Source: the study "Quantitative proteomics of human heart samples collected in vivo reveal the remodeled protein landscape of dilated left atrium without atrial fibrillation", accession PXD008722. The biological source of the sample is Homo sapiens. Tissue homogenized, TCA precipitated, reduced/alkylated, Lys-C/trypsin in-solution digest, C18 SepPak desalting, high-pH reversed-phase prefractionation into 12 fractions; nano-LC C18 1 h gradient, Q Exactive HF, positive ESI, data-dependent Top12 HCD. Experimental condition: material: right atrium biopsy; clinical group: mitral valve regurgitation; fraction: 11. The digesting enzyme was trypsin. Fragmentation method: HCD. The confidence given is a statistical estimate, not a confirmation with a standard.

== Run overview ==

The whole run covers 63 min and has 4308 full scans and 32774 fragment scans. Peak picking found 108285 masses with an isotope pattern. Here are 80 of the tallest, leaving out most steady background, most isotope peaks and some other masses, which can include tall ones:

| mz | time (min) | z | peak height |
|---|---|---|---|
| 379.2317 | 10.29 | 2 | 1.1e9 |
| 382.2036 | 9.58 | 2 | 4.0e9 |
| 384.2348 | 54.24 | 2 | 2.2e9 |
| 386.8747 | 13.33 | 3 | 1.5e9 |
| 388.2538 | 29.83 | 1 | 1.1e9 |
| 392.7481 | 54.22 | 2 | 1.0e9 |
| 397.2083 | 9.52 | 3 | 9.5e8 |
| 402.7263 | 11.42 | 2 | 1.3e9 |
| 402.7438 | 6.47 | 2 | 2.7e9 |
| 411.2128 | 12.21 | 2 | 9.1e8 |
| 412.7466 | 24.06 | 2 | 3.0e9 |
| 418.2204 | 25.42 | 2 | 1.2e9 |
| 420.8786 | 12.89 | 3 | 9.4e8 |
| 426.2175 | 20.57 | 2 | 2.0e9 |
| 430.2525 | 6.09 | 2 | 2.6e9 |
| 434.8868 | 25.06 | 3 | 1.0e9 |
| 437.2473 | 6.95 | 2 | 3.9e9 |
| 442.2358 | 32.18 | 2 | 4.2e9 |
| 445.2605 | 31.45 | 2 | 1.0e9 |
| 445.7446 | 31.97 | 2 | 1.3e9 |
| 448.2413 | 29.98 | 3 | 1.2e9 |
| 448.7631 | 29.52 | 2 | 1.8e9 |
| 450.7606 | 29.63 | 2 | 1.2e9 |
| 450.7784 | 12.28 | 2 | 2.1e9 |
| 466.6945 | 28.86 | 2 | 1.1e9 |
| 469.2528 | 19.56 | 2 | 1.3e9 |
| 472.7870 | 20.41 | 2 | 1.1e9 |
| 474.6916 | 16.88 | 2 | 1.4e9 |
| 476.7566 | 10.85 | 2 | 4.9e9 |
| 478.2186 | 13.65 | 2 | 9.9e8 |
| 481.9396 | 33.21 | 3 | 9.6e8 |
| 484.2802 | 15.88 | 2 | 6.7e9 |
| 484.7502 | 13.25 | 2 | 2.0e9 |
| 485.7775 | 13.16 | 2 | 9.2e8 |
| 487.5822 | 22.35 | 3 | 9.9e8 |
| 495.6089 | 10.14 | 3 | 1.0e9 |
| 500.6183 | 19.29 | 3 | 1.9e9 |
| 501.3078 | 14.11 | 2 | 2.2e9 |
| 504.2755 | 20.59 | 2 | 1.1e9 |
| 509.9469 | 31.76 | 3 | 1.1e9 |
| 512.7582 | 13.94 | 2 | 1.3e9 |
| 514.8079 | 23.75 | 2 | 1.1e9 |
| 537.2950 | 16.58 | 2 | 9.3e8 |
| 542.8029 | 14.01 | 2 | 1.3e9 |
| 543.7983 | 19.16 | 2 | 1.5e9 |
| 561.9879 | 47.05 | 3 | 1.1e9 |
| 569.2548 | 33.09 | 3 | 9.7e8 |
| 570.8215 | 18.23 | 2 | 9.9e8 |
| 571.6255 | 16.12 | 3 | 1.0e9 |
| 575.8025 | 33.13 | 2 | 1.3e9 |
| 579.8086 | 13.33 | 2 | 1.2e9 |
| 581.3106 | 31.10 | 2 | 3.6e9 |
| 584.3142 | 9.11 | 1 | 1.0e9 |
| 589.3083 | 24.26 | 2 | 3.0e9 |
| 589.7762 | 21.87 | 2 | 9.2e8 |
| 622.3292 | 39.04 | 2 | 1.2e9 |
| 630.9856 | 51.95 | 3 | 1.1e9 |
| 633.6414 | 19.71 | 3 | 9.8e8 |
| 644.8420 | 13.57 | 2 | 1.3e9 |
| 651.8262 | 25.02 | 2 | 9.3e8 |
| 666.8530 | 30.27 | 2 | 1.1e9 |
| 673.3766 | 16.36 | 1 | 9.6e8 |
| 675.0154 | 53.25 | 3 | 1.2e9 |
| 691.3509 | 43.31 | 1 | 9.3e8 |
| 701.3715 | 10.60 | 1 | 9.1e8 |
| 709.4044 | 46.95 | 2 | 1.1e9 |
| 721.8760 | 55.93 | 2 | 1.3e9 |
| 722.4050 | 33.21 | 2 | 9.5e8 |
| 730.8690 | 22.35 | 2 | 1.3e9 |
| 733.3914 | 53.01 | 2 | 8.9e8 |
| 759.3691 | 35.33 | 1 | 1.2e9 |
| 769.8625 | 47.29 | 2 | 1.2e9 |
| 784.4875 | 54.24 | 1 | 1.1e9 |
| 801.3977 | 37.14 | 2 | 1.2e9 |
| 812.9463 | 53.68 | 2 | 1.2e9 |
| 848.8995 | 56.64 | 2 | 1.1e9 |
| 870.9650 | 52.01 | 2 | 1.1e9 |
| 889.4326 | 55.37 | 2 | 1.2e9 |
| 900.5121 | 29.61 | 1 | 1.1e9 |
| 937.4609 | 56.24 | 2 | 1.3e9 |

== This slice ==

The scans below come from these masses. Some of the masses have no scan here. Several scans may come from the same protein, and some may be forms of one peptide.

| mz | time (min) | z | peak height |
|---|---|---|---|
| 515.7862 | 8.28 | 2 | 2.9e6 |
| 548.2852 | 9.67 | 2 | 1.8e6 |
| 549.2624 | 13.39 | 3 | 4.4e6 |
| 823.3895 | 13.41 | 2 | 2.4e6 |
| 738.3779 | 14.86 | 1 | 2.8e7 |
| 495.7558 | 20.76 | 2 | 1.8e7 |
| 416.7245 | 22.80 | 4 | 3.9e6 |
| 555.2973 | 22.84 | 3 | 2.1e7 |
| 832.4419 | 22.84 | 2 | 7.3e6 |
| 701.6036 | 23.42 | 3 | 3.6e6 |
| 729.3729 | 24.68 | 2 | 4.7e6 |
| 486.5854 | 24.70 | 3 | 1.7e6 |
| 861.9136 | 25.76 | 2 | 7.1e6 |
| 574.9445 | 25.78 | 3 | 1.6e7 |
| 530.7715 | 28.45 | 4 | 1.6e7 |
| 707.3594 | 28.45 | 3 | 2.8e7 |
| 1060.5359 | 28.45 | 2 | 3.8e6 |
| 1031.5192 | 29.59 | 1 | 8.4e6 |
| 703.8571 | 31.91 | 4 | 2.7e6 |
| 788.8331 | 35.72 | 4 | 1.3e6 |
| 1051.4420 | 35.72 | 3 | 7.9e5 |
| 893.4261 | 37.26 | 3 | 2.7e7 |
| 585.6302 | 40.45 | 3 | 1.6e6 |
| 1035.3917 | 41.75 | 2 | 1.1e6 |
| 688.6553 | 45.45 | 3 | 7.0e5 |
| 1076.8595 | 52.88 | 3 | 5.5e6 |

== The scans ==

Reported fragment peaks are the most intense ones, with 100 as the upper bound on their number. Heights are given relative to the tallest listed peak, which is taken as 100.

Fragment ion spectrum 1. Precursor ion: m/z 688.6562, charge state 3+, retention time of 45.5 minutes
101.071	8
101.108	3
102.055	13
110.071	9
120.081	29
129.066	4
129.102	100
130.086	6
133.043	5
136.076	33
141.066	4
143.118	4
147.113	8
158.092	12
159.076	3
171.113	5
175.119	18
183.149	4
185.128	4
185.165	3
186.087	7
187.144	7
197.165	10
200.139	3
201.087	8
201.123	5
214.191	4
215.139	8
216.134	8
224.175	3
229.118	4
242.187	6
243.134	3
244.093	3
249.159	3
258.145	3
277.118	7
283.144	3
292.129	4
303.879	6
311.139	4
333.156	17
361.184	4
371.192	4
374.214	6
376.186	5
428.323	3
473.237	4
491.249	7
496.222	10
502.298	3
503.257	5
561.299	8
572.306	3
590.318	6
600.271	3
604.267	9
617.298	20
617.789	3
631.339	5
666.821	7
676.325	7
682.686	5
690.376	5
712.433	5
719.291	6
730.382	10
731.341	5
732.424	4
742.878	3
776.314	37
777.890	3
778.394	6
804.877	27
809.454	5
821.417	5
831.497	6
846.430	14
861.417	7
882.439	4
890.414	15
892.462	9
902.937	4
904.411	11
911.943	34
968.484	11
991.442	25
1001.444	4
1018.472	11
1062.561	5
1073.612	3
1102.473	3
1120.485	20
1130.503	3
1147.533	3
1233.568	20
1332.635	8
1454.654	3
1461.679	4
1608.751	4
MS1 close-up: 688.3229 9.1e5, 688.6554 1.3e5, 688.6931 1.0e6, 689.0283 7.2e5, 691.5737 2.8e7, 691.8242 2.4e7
Possible sequences: unidentified

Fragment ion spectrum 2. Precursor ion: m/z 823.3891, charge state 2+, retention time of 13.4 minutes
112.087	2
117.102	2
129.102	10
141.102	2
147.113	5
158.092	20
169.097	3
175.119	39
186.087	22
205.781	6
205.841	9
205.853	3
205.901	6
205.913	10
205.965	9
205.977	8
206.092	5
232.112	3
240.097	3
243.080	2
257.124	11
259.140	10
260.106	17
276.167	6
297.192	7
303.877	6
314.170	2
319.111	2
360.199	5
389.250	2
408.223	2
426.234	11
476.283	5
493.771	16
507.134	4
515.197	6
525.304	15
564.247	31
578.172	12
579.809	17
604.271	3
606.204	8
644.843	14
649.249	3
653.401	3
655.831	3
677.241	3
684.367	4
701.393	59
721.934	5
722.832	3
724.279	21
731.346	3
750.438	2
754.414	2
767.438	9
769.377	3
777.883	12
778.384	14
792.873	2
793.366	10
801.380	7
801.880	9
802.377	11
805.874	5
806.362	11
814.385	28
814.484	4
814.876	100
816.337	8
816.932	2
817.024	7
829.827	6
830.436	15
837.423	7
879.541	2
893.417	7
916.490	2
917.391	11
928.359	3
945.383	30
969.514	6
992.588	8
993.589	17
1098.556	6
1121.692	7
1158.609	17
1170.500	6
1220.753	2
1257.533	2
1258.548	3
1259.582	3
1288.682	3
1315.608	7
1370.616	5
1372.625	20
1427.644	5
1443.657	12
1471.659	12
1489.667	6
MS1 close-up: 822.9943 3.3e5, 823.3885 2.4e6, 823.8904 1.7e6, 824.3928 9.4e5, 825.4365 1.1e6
Possible sequences:
1. NAAGGC(cam)EREPQSLTR, 0.99
Protein: E3 ubiquitin-protein ligase parkin (PRKN, O60260)
Marked peaks: R-NH3 immonium at 112.09; a2 at 158.09; y1 at 175.12; b2 at 186.09; b3-NH3 at 240.10; b3 at 257.12; y2-NH3 at 259.14; y2 at 276.17; y3 at 389.25; PQSL internal at 426.23; y4 at 476.28; y8++ at 493.77; y6-NH3 at 684.37; y6 at 701.39; precursor-H2O++ at 814.39; precursor-NH3++ at 814.88; b8 at 816.34; y7 at 830.44; a9 at 917.39; b9-NH3 at 928.36; b9 at 945.38; y8-NH3 at 969.51; y9-NH3 at 1098.56; b11 at 1170.50; b12 at 1257.53; y11-NH3 at 1315.61; b13 at 1370.62; y12-NH3 at 1372.63; y13-NH3 at 1443.66; b14 at 1471.66

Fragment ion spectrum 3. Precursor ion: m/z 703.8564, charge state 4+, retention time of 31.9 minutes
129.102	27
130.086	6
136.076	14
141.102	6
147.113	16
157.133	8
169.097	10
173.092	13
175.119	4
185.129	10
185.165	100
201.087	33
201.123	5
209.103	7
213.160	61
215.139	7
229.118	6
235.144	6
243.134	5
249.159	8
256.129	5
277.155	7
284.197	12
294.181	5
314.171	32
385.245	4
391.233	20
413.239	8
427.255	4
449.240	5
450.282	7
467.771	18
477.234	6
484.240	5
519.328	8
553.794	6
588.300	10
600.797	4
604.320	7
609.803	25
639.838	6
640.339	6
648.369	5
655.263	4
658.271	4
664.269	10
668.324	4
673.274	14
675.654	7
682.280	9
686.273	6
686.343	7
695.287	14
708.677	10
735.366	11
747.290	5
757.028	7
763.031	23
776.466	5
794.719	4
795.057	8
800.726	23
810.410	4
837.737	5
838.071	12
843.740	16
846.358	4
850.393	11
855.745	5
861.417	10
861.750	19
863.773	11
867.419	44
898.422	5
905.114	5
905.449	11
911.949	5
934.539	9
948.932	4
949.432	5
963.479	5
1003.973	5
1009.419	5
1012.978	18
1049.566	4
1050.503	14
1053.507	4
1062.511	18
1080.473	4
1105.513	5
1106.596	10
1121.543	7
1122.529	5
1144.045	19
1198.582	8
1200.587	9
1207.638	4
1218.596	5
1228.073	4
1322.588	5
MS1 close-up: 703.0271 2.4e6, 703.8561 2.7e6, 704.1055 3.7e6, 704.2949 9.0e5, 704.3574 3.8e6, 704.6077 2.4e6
Possible sequences:
1. VLAELYVSDREGSDATGDGTKEKPFK, 0.99
Protein: Asparagine--tRNA ligase, cytoplasmic (NARS1, O43776)
Marked peaks: y1-H2O at 129.10; y1-NH3 at 130.09; Y immonium at 136.08; y1 at 147.11; LA-CO internal at 157.13; AT internal at 173.09; LA internal at 185.13; a2 at 185.17; AE internal at 201.09; b2 at 213.16; EL-CO internal at 215.14; EL internal at 243.13; y2-NH3 at 277.16; b3 at 284.20; y2 at 294.18; LAE internal at 314.17; a4 at 385.25; y3 at 391.23; b4 at 413.24; LAEL internal at 427.26; y8++ at 467.77; AELY internal at 477.23; y4 at 519.33; y10++ at 553.79; y11++ at 604.32; y12++ at 639.84; y12++ iso1 at 640.34; y5 at 648.37; y19+++ at 675.65; y20+++ at 708.68; y21+++ at 763.03; y6 at 776.47; y22+++ at 800.73; y23+++ at 843.74; y24+++ at 867.42; y25+++ at 905.11; y25+++ iso1 at 905.45; y17++ at 911.95; y8 at 934.54; y19-H2O++ at 1003.97; y19++ at 1012.98; y9 at 1049.57; y20-H2O++ at 1053.51; y20++ at 1062.51; y21++ at 1144.05; y22++ at 1200.59; y11 at 1207.64

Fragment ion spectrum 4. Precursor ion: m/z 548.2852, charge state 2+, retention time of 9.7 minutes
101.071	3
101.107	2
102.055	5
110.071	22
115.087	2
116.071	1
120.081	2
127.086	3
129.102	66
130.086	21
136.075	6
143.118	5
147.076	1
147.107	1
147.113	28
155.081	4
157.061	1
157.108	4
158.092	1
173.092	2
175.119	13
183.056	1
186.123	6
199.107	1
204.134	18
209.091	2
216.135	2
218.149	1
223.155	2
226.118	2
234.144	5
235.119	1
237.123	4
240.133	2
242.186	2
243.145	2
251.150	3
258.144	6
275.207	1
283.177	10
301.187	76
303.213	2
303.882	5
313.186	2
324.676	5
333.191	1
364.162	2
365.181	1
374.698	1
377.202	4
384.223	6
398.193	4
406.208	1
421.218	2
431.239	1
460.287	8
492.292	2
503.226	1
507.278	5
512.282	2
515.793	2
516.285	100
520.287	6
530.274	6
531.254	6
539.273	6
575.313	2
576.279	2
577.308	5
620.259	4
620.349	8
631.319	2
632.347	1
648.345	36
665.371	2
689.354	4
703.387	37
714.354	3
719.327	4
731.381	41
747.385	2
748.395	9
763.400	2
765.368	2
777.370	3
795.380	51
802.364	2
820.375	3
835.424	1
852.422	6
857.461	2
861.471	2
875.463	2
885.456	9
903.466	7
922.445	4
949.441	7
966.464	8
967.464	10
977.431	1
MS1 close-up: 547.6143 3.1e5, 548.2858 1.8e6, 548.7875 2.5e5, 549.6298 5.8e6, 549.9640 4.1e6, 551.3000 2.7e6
Possible sequences:
1. RTYVGAM(ox)PGK, 0.99
Protein: Lon protease homolog, mitochondrial (LONP1, P36776)
Marked peaks: K immonium at 101.11; y1-H2O at 129.10; y1-NH3 at 130.09; Y immonium at 136.08; y1 at 147.11; y2-H2O at 186.12; y2 at 204.13; y3-H2O at 283.18; y3 at 301.19; b6++ at 324.68; y4-CH4SO at 384.22; b7++ at 398.19; b3 at 421.22; a4 at 492.29; y6-CH4SO at 512.28; precursor-CH4SO++ at 516.29; b4 at 520.29; precursor-H2O++ at 539.27; y6 at 576.28; b5 at 577.31; a6 at 620.35; b6-NH3 at 631.32; b6 at 648.35; b7-CH4SO at 731.38; b7-H2O at 777.37; b7 at 795.38; y9-CH4SO at 875.46; b9-CH4SO at 885.46

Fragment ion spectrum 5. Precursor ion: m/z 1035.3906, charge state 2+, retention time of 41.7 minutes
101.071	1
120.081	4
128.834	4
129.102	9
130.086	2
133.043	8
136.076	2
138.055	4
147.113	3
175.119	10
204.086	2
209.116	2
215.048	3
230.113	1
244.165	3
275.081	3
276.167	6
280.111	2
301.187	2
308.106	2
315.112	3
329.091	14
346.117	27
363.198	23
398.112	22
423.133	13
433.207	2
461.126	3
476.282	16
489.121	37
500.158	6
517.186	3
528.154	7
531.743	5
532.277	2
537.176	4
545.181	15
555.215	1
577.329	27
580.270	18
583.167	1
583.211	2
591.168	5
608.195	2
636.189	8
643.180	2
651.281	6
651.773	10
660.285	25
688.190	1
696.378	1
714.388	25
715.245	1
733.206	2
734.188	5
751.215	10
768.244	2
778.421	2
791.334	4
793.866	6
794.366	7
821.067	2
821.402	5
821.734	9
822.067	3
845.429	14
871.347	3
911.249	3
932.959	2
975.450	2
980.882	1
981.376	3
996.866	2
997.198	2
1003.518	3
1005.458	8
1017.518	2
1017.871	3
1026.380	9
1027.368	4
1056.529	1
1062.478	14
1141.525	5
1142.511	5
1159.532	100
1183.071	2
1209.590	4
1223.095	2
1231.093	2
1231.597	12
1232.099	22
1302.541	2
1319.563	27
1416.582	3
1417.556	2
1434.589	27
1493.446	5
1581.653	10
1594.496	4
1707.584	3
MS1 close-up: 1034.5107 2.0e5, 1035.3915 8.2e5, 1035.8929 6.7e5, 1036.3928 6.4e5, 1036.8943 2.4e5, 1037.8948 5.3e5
Possible sequences:
1. C(pyrocam)ANC(cam)FDC(cam)PGC(cam)MHTLSTR, 0.75
Protein: Dynactin subunit 4 (DCTN4, Q9UJW0), if the peptide is right
Marked peaks: F immonium at 120.08; C(cam) immonium at 133.04; y1 at 175.12; b2 at 215.05; NC(cam) internal at 275.08; y2 at 276.17; C(cam)F-CO internal at 280.11; C(cam)F internal at 308.11; C(cam)PG internal at 315.11; b3 at 329.09; ANC(cam) internal at 346.12; y3 at 363.20; C(cam)FD internal at 423.13; a4 at 461.13; y4 at 476.28; b4 at 489.12; y9++ at 531.74; NC(cam)FD internal at 537.18; y5 at 577.33; y10++ at 580.27; C(cam)FDC(cam) internal at 583.17; PGC(cam)MH internal at 583.21; a5 at 608.20; b5 at 636.19; y11-H2O++ at 651.28; y11-NH3++ at 651.77; y11++ at 660.29; y6-H2O at 696.38; y6 at 714.39; b6-H2O at 733.21; b6-NH3 at 734.19; b6 at 751.22; y13++ at 791.33; y7 at 845.43; y14++ at 871.35; b7 at 911.25; y8 at 1005.46; precursor-H2O++ at 1026.38; y9 at 1062.48; y10-H2O at 1141.53; y10-NH3 at 1142.51; y10 at 1159.53; y11-NH3 at 1302.54; y11 at 1319.56; y12-H2O at 1416.58; y12-NH3 at 1417.56; y12 at 1434.59; b12 at 1493.45; y13 at 1581.65; b13 at 1594.50; b14 at 1707.58

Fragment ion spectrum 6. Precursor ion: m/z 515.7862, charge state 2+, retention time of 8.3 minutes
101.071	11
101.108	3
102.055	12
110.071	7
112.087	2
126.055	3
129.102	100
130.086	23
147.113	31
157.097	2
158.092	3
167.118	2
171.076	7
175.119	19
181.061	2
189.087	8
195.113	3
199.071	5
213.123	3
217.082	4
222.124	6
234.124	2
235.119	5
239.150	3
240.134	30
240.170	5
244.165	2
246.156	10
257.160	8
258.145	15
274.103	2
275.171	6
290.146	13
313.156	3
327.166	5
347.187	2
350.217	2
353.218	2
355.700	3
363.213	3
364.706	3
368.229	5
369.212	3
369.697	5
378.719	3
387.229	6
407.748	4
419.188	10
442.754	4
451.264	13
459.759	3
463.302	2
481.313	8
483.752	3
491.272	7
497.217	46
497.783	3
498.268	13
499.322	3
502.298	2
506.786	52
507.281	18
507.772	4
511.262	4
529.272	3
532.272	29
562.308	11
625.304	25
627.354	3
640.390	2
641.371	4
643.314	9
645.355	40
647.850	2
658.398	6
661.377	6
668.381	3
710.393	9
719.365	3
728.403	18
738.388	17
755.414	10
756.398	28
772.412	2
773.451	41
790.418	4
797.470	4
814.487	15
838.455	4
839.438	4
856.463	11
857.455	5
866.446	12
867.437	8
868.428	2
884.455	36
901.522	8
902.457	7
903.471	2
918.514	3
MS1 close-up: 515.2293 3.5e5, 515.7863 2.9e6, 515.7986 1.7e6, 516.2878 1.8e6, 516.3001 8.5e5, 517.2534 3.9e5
Possible sequences:
1. ESGVRNLQK, 0.99
Protein: Lon protease homolog, mitochondrial (LONP1, P36776)
Marked peaks: Q immonium at 101.07; K immonium at 101.11; a1 at 102.06; R-NH3 immonium at 112.09; y1-H2O at 129.10; y1-NH3 at 130.09; y1 at 147.11; a2 at 189.09; b2-H2O at 199.07; b2 at 217.08; y2-H2O at 257.16; y2-NH3 at 258.15; b3 at 274.10; y2 at 275.17; b6-H2O++ at 313.16; b7-H2O++ at 369.70; y7++ at 407.75; y8-NH3++ at 442.75; y8++ at 451.26; y4 at 502.30; b5-H2O at 511.26; b5 at 529.27; b6-H2O at 625.30; y5-NH3 at 641.37; b6 at 643.31; y5 at 658.40; a7 at 728.40; b7-H2O at 738.39; b7 at 756.40; y7 at 814.49; a8 at 856.46; b8-H2O at 866.45; b8-NH3 at 867.44; b8 at 884.46; y8 at 901.52
Further peaks fit a co-eluting peptide: EKKLLEDR [z=2] - y1 at 175.12; y2 at 290.15; y3 at 419.19; b4 at 499.32; y4 at 532.27; y5 at 645.36; y6 at 773.45

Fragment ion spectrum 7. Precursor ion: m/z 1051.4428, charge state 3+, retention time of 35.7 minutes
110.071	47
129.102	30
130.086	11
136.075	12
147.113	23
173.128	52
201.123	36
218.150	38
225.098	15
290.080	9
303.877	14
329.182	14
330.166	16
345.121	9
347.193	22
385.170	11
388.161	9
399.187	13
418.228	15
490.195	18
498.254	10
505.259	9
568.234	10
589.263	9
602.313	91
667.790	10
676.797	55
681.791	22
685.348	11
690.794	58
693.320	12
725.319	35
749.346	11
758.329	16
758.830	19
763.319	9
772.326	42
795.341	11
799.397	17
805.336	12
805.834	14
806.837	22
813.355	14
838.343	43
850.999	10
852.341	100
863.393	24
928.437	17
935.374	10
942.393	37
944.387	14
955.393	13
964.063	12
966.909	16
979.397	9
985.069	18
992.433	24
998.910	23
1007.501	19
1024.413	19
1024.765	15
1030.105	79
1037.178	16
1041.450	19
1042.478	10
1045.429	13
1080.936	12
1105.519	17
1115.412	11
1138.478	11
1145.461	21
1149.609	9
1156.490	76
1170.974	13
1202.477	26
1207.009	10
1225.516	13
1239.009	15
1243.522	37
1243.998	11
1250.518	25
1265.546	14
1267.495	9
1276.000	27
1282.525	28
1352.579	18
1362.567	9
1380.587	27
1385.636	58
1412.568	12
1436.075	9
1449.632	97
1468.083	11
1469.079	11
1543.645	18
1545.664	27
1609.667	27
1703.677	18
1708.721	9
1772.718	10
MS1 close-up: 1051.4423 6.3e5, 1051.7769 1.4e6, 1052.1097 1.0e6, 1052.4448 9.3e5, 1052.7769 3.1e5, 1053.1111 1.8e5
Possible sequences:
1. SLEC(cam)VSHEVDSHYC(cam)PSC(cam)LENM(ox)PSAEAK, 0.99
Protein: Dynactin subunit 4 (DCTN4, Q9UJW0)
Marked peaks: H immonium at 110.07; y1-H2O at 129.10; y1-NH3 at 130.09; Y immonium at 136.08; y1 at 147.11; a2 at 173.13; b2 at 201.12; y2 at 218.15; SH internal at 225.10; EC(cam) internal at 290.08; y3-H2O at 329.18; b3 at 330.17; C(cam)PS internal at 345.12; y3 at 347.19; PSAE internal at 385.17; SHY internal at 388.16; y4 at 418.23; b4 at 490.20; y5 at 505.26; b5 at 589.26; y6 at 602.31; y12-H2O++ at 667.79; y12++ at 676.80; b12-H2O++ at 681.79; y7-CH4SO at 685.35; b12++ at 690.79; y13-CH4SO++ at 693.32; y13++ at 725.32; y7 at 749.35; b13-H2O++ at 763.32; b13++ at 772.33; b7-H2O at 795.34; y8-CH4SO at 799.40; y14++ at 805.34; y14++ iso1 at 805.83; b7 at 813.36; b14++ at 852.34; y8 at 863.39; y9-CH4SO at 928.44; b16-H2O++ at 935.37; b8 at 942.39; b16++ at 944.39; y16++ at 955.39; y17-CH4SO++ at 966.91; y9 at 992.43; y17++ at 998.91; precursor-CH4SO+++ at 1030.11; precursor-H2O+++ at 1045.43; b18++ at 1080.94; y10 at 1105.52; b10-H2O at 1138.48; b19++ at 1145.46; b10 at 1156.49; b20++ at 1202.48; y21-CH4SO++ at 1207.01; b11-H2O at 1225.52; y21++ at 1239.01; b11 at 1243.52; y22-CH4SO++ at 1250.52; y11 at 1265.55; b21-NH3++ at 1267.50; b21++ at 1276.00; y22++ at 1282.53; y12 at 1352.58; b12-H2O at 1362.57; b12 at 1380.59; y13-CH4SO at 1385.64; y13 at 1449.63; b25++ at 1468.08; b13 at 1543.65; y14-CH4SO at 1545.66; y14 at 1609.67; b14 at 1703.68; y15-CH4SO at 1708.72; y15 at 1772.72

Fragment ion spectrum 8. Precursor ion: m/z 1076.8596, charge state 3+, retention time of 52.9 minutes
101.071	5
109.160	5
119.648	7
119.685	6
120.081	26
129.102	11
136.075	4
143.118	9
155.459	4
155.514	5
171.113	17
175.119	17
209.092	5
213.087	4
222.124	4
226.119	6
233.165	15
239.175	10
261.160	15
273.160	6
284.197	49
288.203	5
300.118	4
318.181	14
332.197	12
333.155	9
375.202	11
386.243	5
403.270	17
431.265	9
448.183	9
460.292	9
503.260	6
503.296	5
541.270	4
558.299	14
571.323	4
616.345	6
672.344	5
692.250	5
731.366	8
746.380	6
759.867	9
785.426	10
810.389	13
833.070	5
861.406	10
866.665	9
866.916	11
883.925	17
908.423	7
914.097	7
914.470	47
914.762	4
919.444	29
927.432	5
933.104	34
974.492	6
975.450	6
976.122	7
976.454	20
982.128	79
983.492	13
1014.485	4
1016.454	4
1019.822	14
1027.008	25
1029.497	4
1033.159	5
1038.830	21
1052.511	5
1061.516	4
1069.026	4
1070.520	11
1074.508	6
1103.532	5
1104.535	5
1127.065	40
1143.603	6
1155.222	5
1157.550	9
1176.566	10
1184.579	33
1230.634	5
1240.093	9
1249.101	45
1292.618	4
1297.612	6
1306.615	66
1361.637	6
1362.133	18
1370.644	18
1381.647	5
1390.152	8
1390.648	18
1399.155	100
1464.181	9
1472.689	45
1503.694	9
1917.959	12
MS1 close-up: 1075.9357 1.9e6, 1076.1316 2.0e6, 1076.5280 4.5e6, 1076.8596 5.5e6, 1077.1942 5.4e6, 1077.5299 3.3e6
Possible sequences: no peptide assigned

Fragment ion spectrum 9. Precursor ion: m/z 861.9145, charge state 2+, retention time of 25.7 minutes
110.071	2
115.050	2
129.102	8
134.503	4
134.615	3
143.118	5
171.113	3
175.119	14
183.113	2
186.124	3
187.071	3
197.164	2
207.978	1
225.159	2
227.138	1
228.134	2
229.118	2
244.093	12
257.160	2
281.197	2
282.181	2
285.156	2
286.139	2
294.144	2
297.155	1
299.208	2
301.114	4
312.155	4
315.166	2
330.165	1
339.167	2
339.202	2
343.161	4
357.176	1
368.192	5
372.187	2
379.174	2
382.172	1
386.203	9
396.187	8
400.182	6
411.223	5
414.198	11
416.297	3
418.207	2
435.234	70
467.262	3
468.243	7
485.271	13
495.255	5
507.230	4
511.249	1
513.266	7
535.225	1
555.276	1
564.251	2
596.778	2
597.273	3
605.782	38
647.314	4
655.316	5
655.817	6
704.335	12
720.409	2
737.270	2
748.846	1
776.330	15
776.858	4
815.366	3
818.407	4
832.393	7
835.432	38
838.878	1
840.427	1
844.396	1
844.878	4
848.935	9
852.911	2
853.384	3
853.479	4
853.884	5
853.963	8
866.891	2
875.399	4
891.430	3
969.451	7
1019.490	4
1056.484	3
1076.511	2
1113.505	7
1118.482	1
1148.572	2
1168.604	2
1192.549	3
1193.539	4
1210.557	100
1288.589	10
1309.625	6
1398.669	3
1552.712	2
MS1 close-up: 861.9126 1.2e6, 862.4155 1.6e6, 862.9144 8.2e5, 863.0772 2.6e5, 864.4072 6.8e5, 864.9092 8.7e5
Possible sequences:
1. GLGGEVPGSHQGPDPYR, 0.99
Protein: Transmembrane protein 205 (TMEM205, Q6UW68)
Marked peaks: H immonium at 110.07; GG internal at 115.05; a2 at 143.12; b2 at 171.11; y1 at 175.12; GE internal at 187.07; b3 at 228.13; EV internal at 229.12; GGE internal at 244.09; a4 at 257.16; b4 at 285.16; GEV internal at 286.14; GGEV internal at 343.16; LGGE internal at 357.18; PGSH internal at 379.17; a5 at 386.20; b5-H2O at 396.19; b5 at 414.20; y3-NH3 at 418.21; y3 at 435.23; a6 at 485.27; b6-H2O at 495.26; PGSHQ internal at 507.23; b6 at 513.27; PGSHQG internal at 564.25; y11-H2O++ at 596.78; y11-NH3++ at 597.27; y11++ at 605.78; y5 at 647.31; y12++ at 655.32; y12++ iso1 at 655.82; y6 at 704.34; y15++ at 776.86; y7-NH3 at 815.37; y7 at 832.39; precursor-H2O++ at 852.91; b10 at 891.43; y8 at 969.45; b11 at 1019.49; y9 at 1056.48; b12 at 1076.51; y10 at 1113.51; y11-H2O at 1192.55; y11-NH3 at 1193.54; y11 at 1210.56; b14 at 1288.59; y12 at 1309.63; y15 at 1552.71

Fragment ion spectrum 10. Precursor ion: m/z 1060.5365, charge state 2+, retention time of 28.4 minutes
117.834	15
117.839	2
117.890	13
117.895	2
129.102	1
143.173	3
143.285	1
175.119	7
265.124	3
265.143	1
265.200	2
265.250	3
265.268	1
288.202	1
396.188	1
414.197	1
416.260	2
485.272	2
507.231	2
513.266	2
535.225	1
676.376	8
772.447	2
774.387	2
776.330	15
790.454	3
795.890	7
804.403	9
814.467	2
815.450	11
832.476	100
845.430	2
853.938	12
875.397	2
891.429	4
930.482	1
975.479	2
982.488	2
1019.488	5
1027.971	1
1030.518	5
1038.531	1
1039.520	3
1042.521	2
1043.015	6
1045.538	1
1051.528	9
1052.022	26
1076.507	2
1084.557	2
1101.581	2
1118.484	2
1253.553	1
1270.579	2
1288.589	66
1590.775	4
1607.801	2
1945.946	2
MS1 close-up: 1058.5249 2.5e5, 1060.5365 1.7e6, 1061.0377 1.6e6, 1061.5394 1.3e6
Against scan 9, this peptide measures about 397.24 Da heavier. Recurring here: that scan's b5, b6, b10, b11, b12, b14 and y1. Shifted by that mass, divided by the ion's charge: that scan's y3 to 832.48 (y6 here), y6 to 1101.58 (y9 here), y11 to 1607.80 (y14 here), y11++ to 804.40 (y14++ here), y12++ to 853.94 (y15++ here).
Possible sequences:
1. GLGGEVPGSHQGPDPYRQLR, 0.99
Protein: Transmembrane protein 205 (TMEM205, Q6UW68)
Marked peaks: y1 at 175.12; y2 at 288.20; b5-H2O at 396.19; b5 at 414.20; y3 at 416.26; a6 at 485.27; PGSHQ internal at 507.23; b6 at 513.27; y14-NH3++ at 795.89; y14++ at 804.40; y6-NH3 at 815.45; y6 at 832.48; y15-NH3++ at 845.43; y15++ at 853.94; b10 at 891.43; y7-NH3 at 930.48; y18++ at 975.48; b11 at 1019.49; precursor-H2O++ at 1051.53; precursor-NH3++ at 1052.02; b12 at 1076.51; y9-NH3 at 1084.56; y9 at 1101.58; b14-H2O at 1270.58; b14 at 1288.59; y14-NH3 at 1590.78; y14 at 1607.80; b19 at 1945.95

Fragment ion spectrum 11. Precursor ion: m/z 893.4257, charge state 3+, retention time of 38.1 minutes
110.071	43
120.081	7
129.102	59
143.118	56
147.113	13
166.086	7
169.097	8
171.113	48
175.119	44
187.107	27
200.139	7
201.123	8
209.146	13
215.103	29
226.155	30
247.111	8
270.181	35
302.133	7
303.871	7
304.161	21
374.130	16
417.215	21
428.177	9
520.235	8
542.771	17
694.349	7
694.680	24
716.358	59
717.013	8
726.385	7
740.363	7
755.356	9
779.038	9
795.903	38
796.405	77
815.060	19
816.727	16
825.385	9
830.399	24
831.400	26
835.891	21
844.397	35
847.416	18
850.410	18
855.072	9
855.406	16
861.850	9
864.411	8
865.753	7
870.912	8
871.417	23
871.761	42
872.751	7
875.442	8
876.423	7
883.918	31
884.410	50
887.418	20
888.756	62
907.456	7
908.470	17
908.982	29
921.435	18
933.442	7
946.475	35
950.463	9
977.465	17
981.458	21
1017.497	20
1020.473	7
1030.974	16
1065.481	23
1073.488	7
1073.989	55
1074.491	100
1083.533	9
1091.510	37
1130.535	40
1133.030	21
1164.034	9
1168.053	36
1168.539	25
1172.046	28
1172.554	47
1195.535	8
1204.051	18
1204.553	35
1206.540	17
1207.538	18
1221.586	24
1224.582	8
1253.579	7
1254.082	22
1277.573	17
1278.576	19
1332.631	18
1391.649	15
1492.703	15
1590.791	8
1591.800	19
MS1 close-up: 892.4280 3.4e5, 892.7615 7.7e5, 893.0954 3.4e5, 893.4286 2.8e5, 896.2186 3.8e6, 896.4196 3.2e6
Possible sequences:
1. AVVM(ox)ISC(cam)N(deam)RHTLADNFNPVSEER isolated at M+2, 0.90
Protein: Cation-dependent mannose-6-phosphate receptor (M6PR, P20645)
Marked peaks: H immonium at 110.07; F immonium at 120.08; a2 at 143.12; b2 at 171.11; y1 at 175.12; b3 at 270.18; y2 at 304.16; b4 at 417.22; y4 at 520.24; y6 at 716.36; y7 at 830.40; y7 iso1 at 831.40; precursor-CH4SO+++ at 871.42; y8 at 977.47; b18-H2O++ at 1020.47; y18-NH3++ at 1065.48; y9-H2O at 1073.49; y18++ at 1073.99; y9-NH3 at 1074.49; y9 at 1091.51; y19++ at 1130.54; y20-CH4SO++ at 1172.05; y20-CH4SO++ iso1 at 1172.55; y20-NH3++ at 1195.54; y20++ at 1204.05; y20++ iso1 at 1204.55; y10 at 1206.54; y10 iso1 at 1207.54; y21++ at 1253.58; y21++ iso1 at 1254.08; y11 at 1277.57; y11 iso1 at 1278.58

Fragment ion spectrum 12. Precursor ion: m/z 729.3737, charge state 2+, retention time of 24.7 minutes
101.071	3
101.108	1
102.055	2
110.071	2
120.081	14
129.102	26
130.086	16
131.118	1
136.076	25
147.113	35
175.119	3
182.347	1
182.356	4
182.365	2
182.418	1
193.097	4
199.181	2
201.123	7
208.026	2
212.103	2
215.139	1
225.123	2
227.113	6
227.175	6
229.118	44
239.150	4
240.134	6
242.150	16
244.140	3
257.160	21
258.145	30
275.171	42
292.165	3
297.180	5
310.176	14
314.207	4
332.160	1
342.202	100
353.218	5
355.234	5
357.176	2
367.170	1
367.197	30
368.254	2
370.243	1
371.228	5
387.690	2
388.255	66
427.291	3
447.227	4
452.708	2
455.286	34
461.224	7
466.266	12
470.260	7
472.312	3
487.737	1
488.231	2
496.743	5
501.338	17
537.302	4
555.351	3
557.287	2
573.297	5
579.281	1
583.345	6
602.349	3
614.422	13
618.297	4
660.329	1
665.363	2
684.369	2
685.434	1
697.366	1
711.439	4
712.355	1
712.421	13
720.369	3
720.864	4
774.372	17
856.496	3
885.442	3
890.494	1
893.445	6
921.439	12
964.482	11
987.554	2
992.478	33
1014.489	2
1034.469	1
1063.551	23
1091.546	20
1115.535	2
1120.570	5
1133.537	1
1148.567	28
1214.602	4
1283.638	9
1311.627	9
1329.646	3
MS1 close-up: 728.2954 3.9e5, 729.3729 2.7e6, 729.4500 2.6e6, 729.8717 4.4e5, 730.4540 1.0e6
Possible sequences:
1. SRVTQ(deam)SNFAVGYK, 0.99
Protein: Non-selective voltage-gated ion channel VDAC1 (VDAC1, P21796)
Marked peaks: K immonium at 101.11; F immonium at 120.08; y1-H2O at 129.10; y1-NH3 at 130.09; Y immonium at 136.08; y1 at 147.11; b2-NH3 at 227.11; b2 at 244.14; y2-H2O at 292.17; y2 at 310.18; y3 at 367.20; b7++ at 387.69; b8-NH3++ at 452.71; b8++ at 461.22; y4 at 466.27; b9-H2O++ at 487.74; b9-NH3++ at 488.23; b9++ at 496.74; y5 at 537.30; b5 at 573.30; b6 at 660.33; y6 at 684.37; precursor-H2O++ at 720.37; precursor-NH3++ at 720.86; b7 at 774.37; y8 at 885.44; a8 at 893.45; b8 at 921.44; a9 at 964.48; b9 at 992.48; y9 at 1014.49; a10 at 1063.55; b10 at 1091.55; y10 at 1115.54; a11 at 1120.57; b11 at 1148.57; y11 at 1214.60; a12 at 1283.64; b12 at 1311.63

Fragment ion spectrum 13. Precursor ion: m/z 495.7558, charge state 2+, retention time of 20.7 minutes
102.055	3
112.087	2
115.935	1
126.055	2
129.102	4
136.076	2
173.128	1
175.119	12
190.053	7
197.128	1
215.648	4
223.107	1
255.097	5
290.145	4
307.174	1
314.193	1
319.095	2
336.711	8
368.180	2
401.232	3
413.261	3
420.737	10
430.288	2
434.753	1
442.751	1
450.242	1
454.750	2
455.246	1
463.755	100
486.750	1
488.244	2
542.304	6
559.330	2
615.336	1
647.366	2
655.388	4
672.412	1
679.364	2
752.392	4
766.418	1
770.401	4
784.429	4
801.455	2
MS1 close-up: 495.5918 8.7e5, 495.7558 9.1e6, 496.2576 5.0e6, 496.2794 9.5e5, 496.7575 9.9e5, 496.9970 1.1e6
Possible sequences:
1. (ac)-M(ox)ELEVRR, 0.99
Protein: Aldehyde dehydrogenase family 3 member A2 (ALDH3A2, P51648)
Marked peaks: E immonium at 102.06; R-NH3 immonium at 112.09; y1 at 175.12; b1 at 190.05; b2-CH4SO at 255.10; y2-NH3 at 314.19; b2 at 319.10; y5++ at 336.71; b3-CH4SO at 368.18; y6++ at 401.23; y3-NH3 at 413.26; y3 at 430.29; precursor-CH4SO++ at 463.76; precursor-H2O++ at 486.75; y4-NH3 at 542.30; y4 at 559.33; y5-NH3 at 655.39; y5 at 672.41; b6-CH4SO at 752.39; y6-NH3 at 784.43; y6 at 801.46

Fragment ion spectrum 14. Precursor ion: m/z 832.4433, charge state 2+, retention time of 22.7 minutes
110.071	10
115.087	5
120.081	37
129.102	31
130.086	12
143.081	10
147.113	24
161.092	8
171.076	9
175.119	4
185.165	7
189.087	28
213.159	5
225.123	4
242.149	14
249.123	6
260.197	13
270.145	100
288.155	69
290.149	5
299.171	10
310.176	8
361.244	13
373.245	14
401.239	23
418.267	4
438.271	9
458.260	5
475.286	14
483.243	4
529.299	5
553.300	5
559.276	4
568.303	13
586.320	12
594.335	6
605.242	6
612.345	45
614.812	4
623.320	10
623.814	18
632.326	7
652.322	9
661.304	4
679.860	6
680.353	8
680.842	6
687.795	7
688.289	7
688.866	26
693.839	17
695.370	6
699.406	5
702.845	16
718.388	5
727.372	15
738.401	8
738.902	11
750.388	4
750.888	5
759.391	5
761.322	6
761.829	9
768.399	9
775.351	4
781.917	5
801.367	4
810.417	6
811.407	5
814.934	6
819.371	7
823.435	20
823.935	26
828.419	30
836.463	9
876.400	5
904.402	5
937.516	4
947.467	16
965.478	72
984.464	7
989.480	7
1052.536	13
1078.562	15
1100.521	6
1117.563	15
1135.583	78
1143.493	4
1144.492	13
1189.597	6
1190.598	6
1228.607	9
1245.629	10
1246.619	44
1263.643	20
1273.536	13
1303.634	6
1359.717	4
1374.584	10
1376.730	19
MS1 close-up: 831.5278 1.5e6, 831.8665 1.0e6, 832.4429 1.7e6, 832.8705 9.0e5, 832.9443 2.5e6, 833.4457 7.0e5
Possible sequences:
1. TSVIQGIHTDHNTLK, 0.99
Protein: Complex III assembly factor LYRM7 (LYRM7, Q5U5X0)
Marked peaks: H immonium at 110.07; y1-H2O at 129.10; y1-NH3 at 130.09; y1 at 147.11; a2 at 161.09; b2-H2O at 171.08; VI-CO internal at 185.17; b2 at 189.09; VI internal at 213.16; IQ internal at 242.15; y2 at 260.20; b3-H2O at 270.15; b3 at 288.16; IQG internal at 299.17; y3 at 361.24; a4 at 373.25; b4 at 401.24; y4-NH3 at 458.26; y4 at 475.29; y8++ at 483.24; b5 at 529.30; b6 at 586.32; y5-H2O at 594.34; y5 at 612.35; y11-H2O++ at 623.32; y11-NH3++ at 623.81; y11++ at 632.33; b12++ at 652.32; y12-H2O++ at 679.86; y12-NH3++ at 680.35; y12++ at 688.87; b13-H2O++ at 693.84; b7 at 699.41; b13++ at 702.85; y6 at 727.37; y13++ at 738.40; y13++ iso1 at 738.90; b14-H2O++ at 750.39; b14-H2O++ iso1 at 750.89; b14++ at 759.39; y14++ at 781.92; y7-H2O at 810.42; precursor-H2O++ at 823.44; precursor-NH3++ at 823.94; y7 at 828.42; b8 at 836.46; b9 at 937.52; y8-H2O at 947.47; y8 at 965.48; b10 at 1052.54; y9 at 1078.56; y10-H2O at 1117.56; y10 at 1135.58; b11 at 1189.60; b11 iso1 at 1190.60; y11-H2O at 1245.63; y11-NH3 at 1246.62; y11 at 1263.64; b12 at 1303.63; y12 at 1376.73

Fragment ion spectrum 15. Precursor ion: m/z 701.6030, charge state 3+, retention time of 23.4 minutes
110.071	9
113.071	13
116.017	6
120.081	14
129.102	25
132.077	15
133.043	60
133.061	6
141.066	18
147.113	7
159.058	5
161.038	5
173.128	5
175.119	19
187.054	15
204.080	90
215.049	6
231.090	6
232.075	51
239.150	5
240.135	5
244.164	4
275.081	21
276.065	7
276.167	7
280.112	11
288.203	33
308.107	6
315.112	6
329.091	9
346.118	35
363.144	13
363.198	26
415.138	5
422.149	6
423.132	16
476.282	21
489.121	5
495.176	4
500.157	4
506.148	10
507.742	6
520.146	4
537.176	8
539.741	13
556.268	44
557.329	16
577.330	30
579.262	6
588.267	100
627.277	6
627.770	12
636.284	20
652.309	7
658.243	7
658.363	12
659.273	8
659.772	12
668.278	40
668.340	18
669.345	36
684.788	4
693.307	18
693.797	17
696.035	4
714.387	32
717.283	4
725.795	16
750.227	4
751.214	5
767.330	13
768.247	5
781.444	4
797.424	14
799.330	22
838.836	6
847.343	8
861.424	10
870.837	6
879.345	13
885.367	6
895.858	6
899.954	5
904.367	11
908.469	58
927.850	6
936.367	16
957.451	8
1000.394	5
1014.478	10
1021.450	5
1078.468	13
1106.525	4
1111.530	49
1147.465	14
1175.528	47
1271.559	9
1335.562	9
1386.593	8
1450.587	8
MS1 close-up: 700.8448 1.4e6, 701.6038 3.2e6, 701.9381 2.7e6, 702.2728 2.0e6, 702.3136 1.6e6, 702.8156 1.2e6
Possible sequences:
1. C(cam)ANC(cam)FDC(cam)PGC(cam)M(ox)HTLSTR, 0.99
Protein: Dynactin subunit 4 (DCTN4, Q9UJW0)
Marked peaks: H immonium at 110.07; F immonium at 120.08; a1 at 133.04; y1 at 175.12; a2 at 204.08; b2 at 232.08; NC(cam) internal at 275.08; DC(cam) internal at 276.07; y2 at 276.17; C(cam)F-CO internal at 280.11; C(cam)F internal at 308.11; C(cam)PG internal at 315.11; b3-NH3 at 329.09; b3 at 346.12; y3 at 363.20; NC(cam)F internal at 422.15; C(cam)FD internal at 423.13; y4 at 476.28; b4-NH3 at 489.12; b4 at 506.15; y9-CH4SO++ at 507.74; NC(cam)FD internal at 537.18; y9++ at 539.74; y10-CH4SO++ at 556.27; y5 at 577.33; y10-H2O++ at 579.26; y10++ at 588.27; y11-CH4SO++ at 636.28; y11-H2O++ at 659.27; y11-NH3++ at 659.77; y11++ at 668.28; y12-CH4SO++ at 693.80; y6 at 714.39; y12-NH3++ at 717.28; y12++ at 725.80; b6-H2O at 750.23; b6-NH3 at 751.21; y13-CH4SO++ at 767.33; b6 at 768.25; y7-CH4SO at 797.42; y13++ at 799.33; y14-CH4SO++ at 847.34; y7 at 861.42; y14-NH3++ at 870.84; y14++ at 879.35; y15-CH4SO++ at 904.37; y15-NH3++ at 927.85; y15++ at 936.37; y8-CH4SO at 957.45; y9-CH4SO at 1014.48; y8 at 1021.45; y9 at 1078.47; y10-CH4SO at 1111.53; y10 at 1175.53; y11-CH4SO at 1271.56; y11 at 1335.56; y12-CH4SO at 1386.59; y12 at 1450.59

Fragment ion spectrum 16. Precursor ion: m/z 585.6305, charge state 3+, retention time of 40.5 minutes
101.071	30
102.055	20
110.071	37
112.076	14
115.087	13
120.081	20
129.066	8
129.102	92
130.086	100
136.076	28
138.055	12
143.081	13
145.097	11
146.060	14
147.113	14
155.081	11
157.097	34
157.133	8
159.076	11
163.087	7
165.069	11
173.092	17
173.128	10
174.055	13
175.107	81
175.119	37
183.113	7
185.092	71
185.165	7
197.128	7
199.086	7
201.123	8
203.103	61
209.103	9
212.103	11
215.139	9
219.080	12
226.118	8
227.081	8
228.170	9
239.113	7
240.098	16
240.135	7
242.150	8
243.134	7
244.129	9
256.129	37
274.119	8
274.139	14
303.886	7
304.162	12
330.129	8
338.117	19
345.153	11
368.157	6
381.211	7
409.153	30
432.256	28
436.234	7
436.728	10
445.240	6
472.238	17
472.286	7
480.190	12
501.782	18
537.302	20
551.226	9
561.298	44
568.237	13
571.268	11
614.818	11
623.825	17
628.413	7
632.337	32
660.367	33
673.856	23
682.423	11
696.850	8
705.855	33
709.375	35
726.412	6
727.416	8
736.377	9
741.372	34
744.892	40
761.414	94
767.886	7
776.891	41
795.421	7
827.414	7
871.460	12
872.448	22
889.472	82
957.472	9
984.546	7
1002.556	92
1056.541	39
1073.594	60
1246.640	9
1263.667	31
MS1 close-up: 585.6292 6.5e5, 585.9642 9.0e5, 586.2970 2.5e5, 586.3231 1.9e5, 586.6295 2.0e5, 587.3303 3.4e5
Possible sequences:
1. TTAAM(ox)W(kyn)ALQTVEKER, 0.90
Protein: Transmembrane protein 205 (TMEM205, Q6UW68)
Marked peaks: Q immonium at 101.07; E immonium at 102.06; AA-CO internal at 115.09; AA internal at 143.08; TA-CO internal at 145.10; TA-H2O internal at 155.08; TA internal at 173.09; TV-CO internal at 173.13; a2 at 175.11; y1 at 175.12; TV-H2O internal at 183.11; b2-H2O at 185.09; TV internal at 201.12; b2 at 203.10; AM(ox) internal at 219.08; TAA-H2O internal at 226.12; LQ internal at 242.15; TAA internal at 244.13; b3-H2O at 256.13; b3 at 274.14; y2 at 304.16; M(ox)W(kyn) internal at 338.12; y6++ at 381.21; AM(ox)W(kyn) internal at 409.15; y3 at 432.26; y7-H2O++ at 436.23; y7-NH3++ at 436.73; y7++ at 445.24; AAM(ox)W(kyn) internal at 480.19; y8++ at 501.78; y9++ at 537.30; y4 at 561.30; y10-NH3++ at 623.83; y10++ at 632.34; y5 at 660.37; y11-CH4SO++ at 673.86; y11-H2O++ at 696.85; y11++ at 705.86; y12-CH4SO++ at 709.38; y12++ at 741.37; y13-CH4SO++ at 744.89; y6 at 761.41; y13-H2O++ at 767.89; y13++ at 776.89; y14-CH4SO++ at 795.42; y14++ at 827.41; y7-H2O at 871.46; y7-NH3 at 872.45; y7 at 889.47; y8-H2O at 984.55; y8 at 1002.56; y9 at 1073.59; y10-NH3 at 1246.64; y10 at 1263.67

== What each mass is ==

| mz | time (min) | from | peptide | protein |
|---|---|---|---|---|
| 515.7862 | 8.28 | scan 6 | ESGVRNLQK | LONP1 |
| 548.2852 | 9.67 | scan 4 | RTYVGAM(ox)PGK | LONP1 |
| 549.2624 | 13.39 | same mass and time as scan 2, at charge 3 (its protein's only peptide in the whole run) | NAAGGC(cam)EREPQSLTR | PRKN (rests on one peptide) |
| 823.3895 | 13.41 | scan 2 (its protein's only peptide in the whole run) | NAAGGC(cam)EREPQSLTR | PRKN (rests on one peptide) |
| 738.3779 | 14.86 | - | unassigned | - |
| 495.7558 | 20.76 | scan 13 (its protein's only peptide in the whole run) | (ac)-M(ox)ELEVRR | ALDH3A2 (rests on one peptide) |
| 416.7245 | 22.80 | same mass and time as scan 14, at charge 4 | TSVIQGIHTDHNTLK | LYRM7 |
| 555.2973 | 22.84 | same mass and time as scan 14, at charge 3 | TSVIQGIHTDHNTLK | LYRM7 |
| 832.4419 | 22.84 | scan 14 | TSVIQGIHTDHNTLK | LYRM7 |
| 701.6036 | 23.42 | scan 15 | C(cam)ANC(cam)FDC(cam)PGC(cam)M(ox)HTLSTR | DCTN4 |
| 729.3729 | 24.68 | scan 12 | SRVTQ(deam)SNFAVGYK | VDAC1 |
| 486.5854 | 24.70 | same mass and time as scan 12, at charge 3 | SRVTQ(deam)SNFAVGYK | VDAC1 |
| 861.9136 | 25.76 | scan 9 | GLGGEVPGSHQGPDPYR | TMEM205 |
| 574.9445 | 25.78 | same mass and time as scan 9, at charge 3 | GLGGEVPGSHQGPDPYR | TMEM205 |
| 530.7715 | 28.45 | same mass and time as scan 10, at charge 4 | GLGGEVPGSHQGPDPYRQLR | TMEM205 |
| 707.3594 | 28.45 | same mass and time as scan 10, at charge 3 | GLGGEVPGSHQGPDPYRQLR | TMEM205 |
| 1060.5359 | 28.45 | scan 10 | GLGGEVPGSHQGPDPYRQLR | TMEM205 |
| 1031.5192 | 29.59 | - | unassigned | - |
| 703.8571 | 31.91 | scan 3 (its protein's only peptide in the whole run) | VLAELYVSDREGSDATGDGTKEKPFK | NARS1 (rests on one peptide) |
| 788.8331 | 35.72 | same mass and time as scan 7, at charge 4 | SLEC(cam)VSHEVDSHYC(cam)PSC(cam)LENM(ox)PSAEAK | DCTN4 |
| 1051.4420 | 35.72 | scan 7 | SLEC(cam)VSHEVDSHYC(cam)PSC(cam)LENM(ox)PSAEAK | DCTN4 |
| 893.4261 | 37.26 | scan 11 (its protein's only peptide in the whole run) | AVVM(ox)ISC(cam)N(deam)RHTLADNFNPVSEER isolated at M+2 | M6PR (rests on one peptide) |
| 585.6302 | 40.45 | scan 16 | TTAAM(ox)W(kyn)ALQTVEKER | TMEM205 |
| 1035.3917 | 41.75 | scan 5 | C(pyrocam)ANC(cam)FDC(cam)PGC(cam)MHTLSTR (uncertain) | DCTN4, if the peptide is right |
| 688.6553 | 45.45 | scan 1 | unassigned | - |
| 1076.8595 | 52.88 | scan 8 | unassigned | - |

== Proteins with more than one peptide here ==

- Scans 4 and 6: 2 peptides of Lon protease homolog, mitochondrial (LONP1, P36776). These scans cover residues 563-572 and 706-714 of its 959 residues.
- Scans 7 and 15: 2 peptides of Dynactin subunit 4 (DCTN4, Q9UJW0). These scans cover residues 38-64 and 70-86 of its 460 residues. Scan 5 may belong here too.
- Scans 9, 10 and 16: 3 peptides of Transmembrane protein 205 (TMEM205, Q6UW68). These scans cover residues 110-144 of its 189 residues.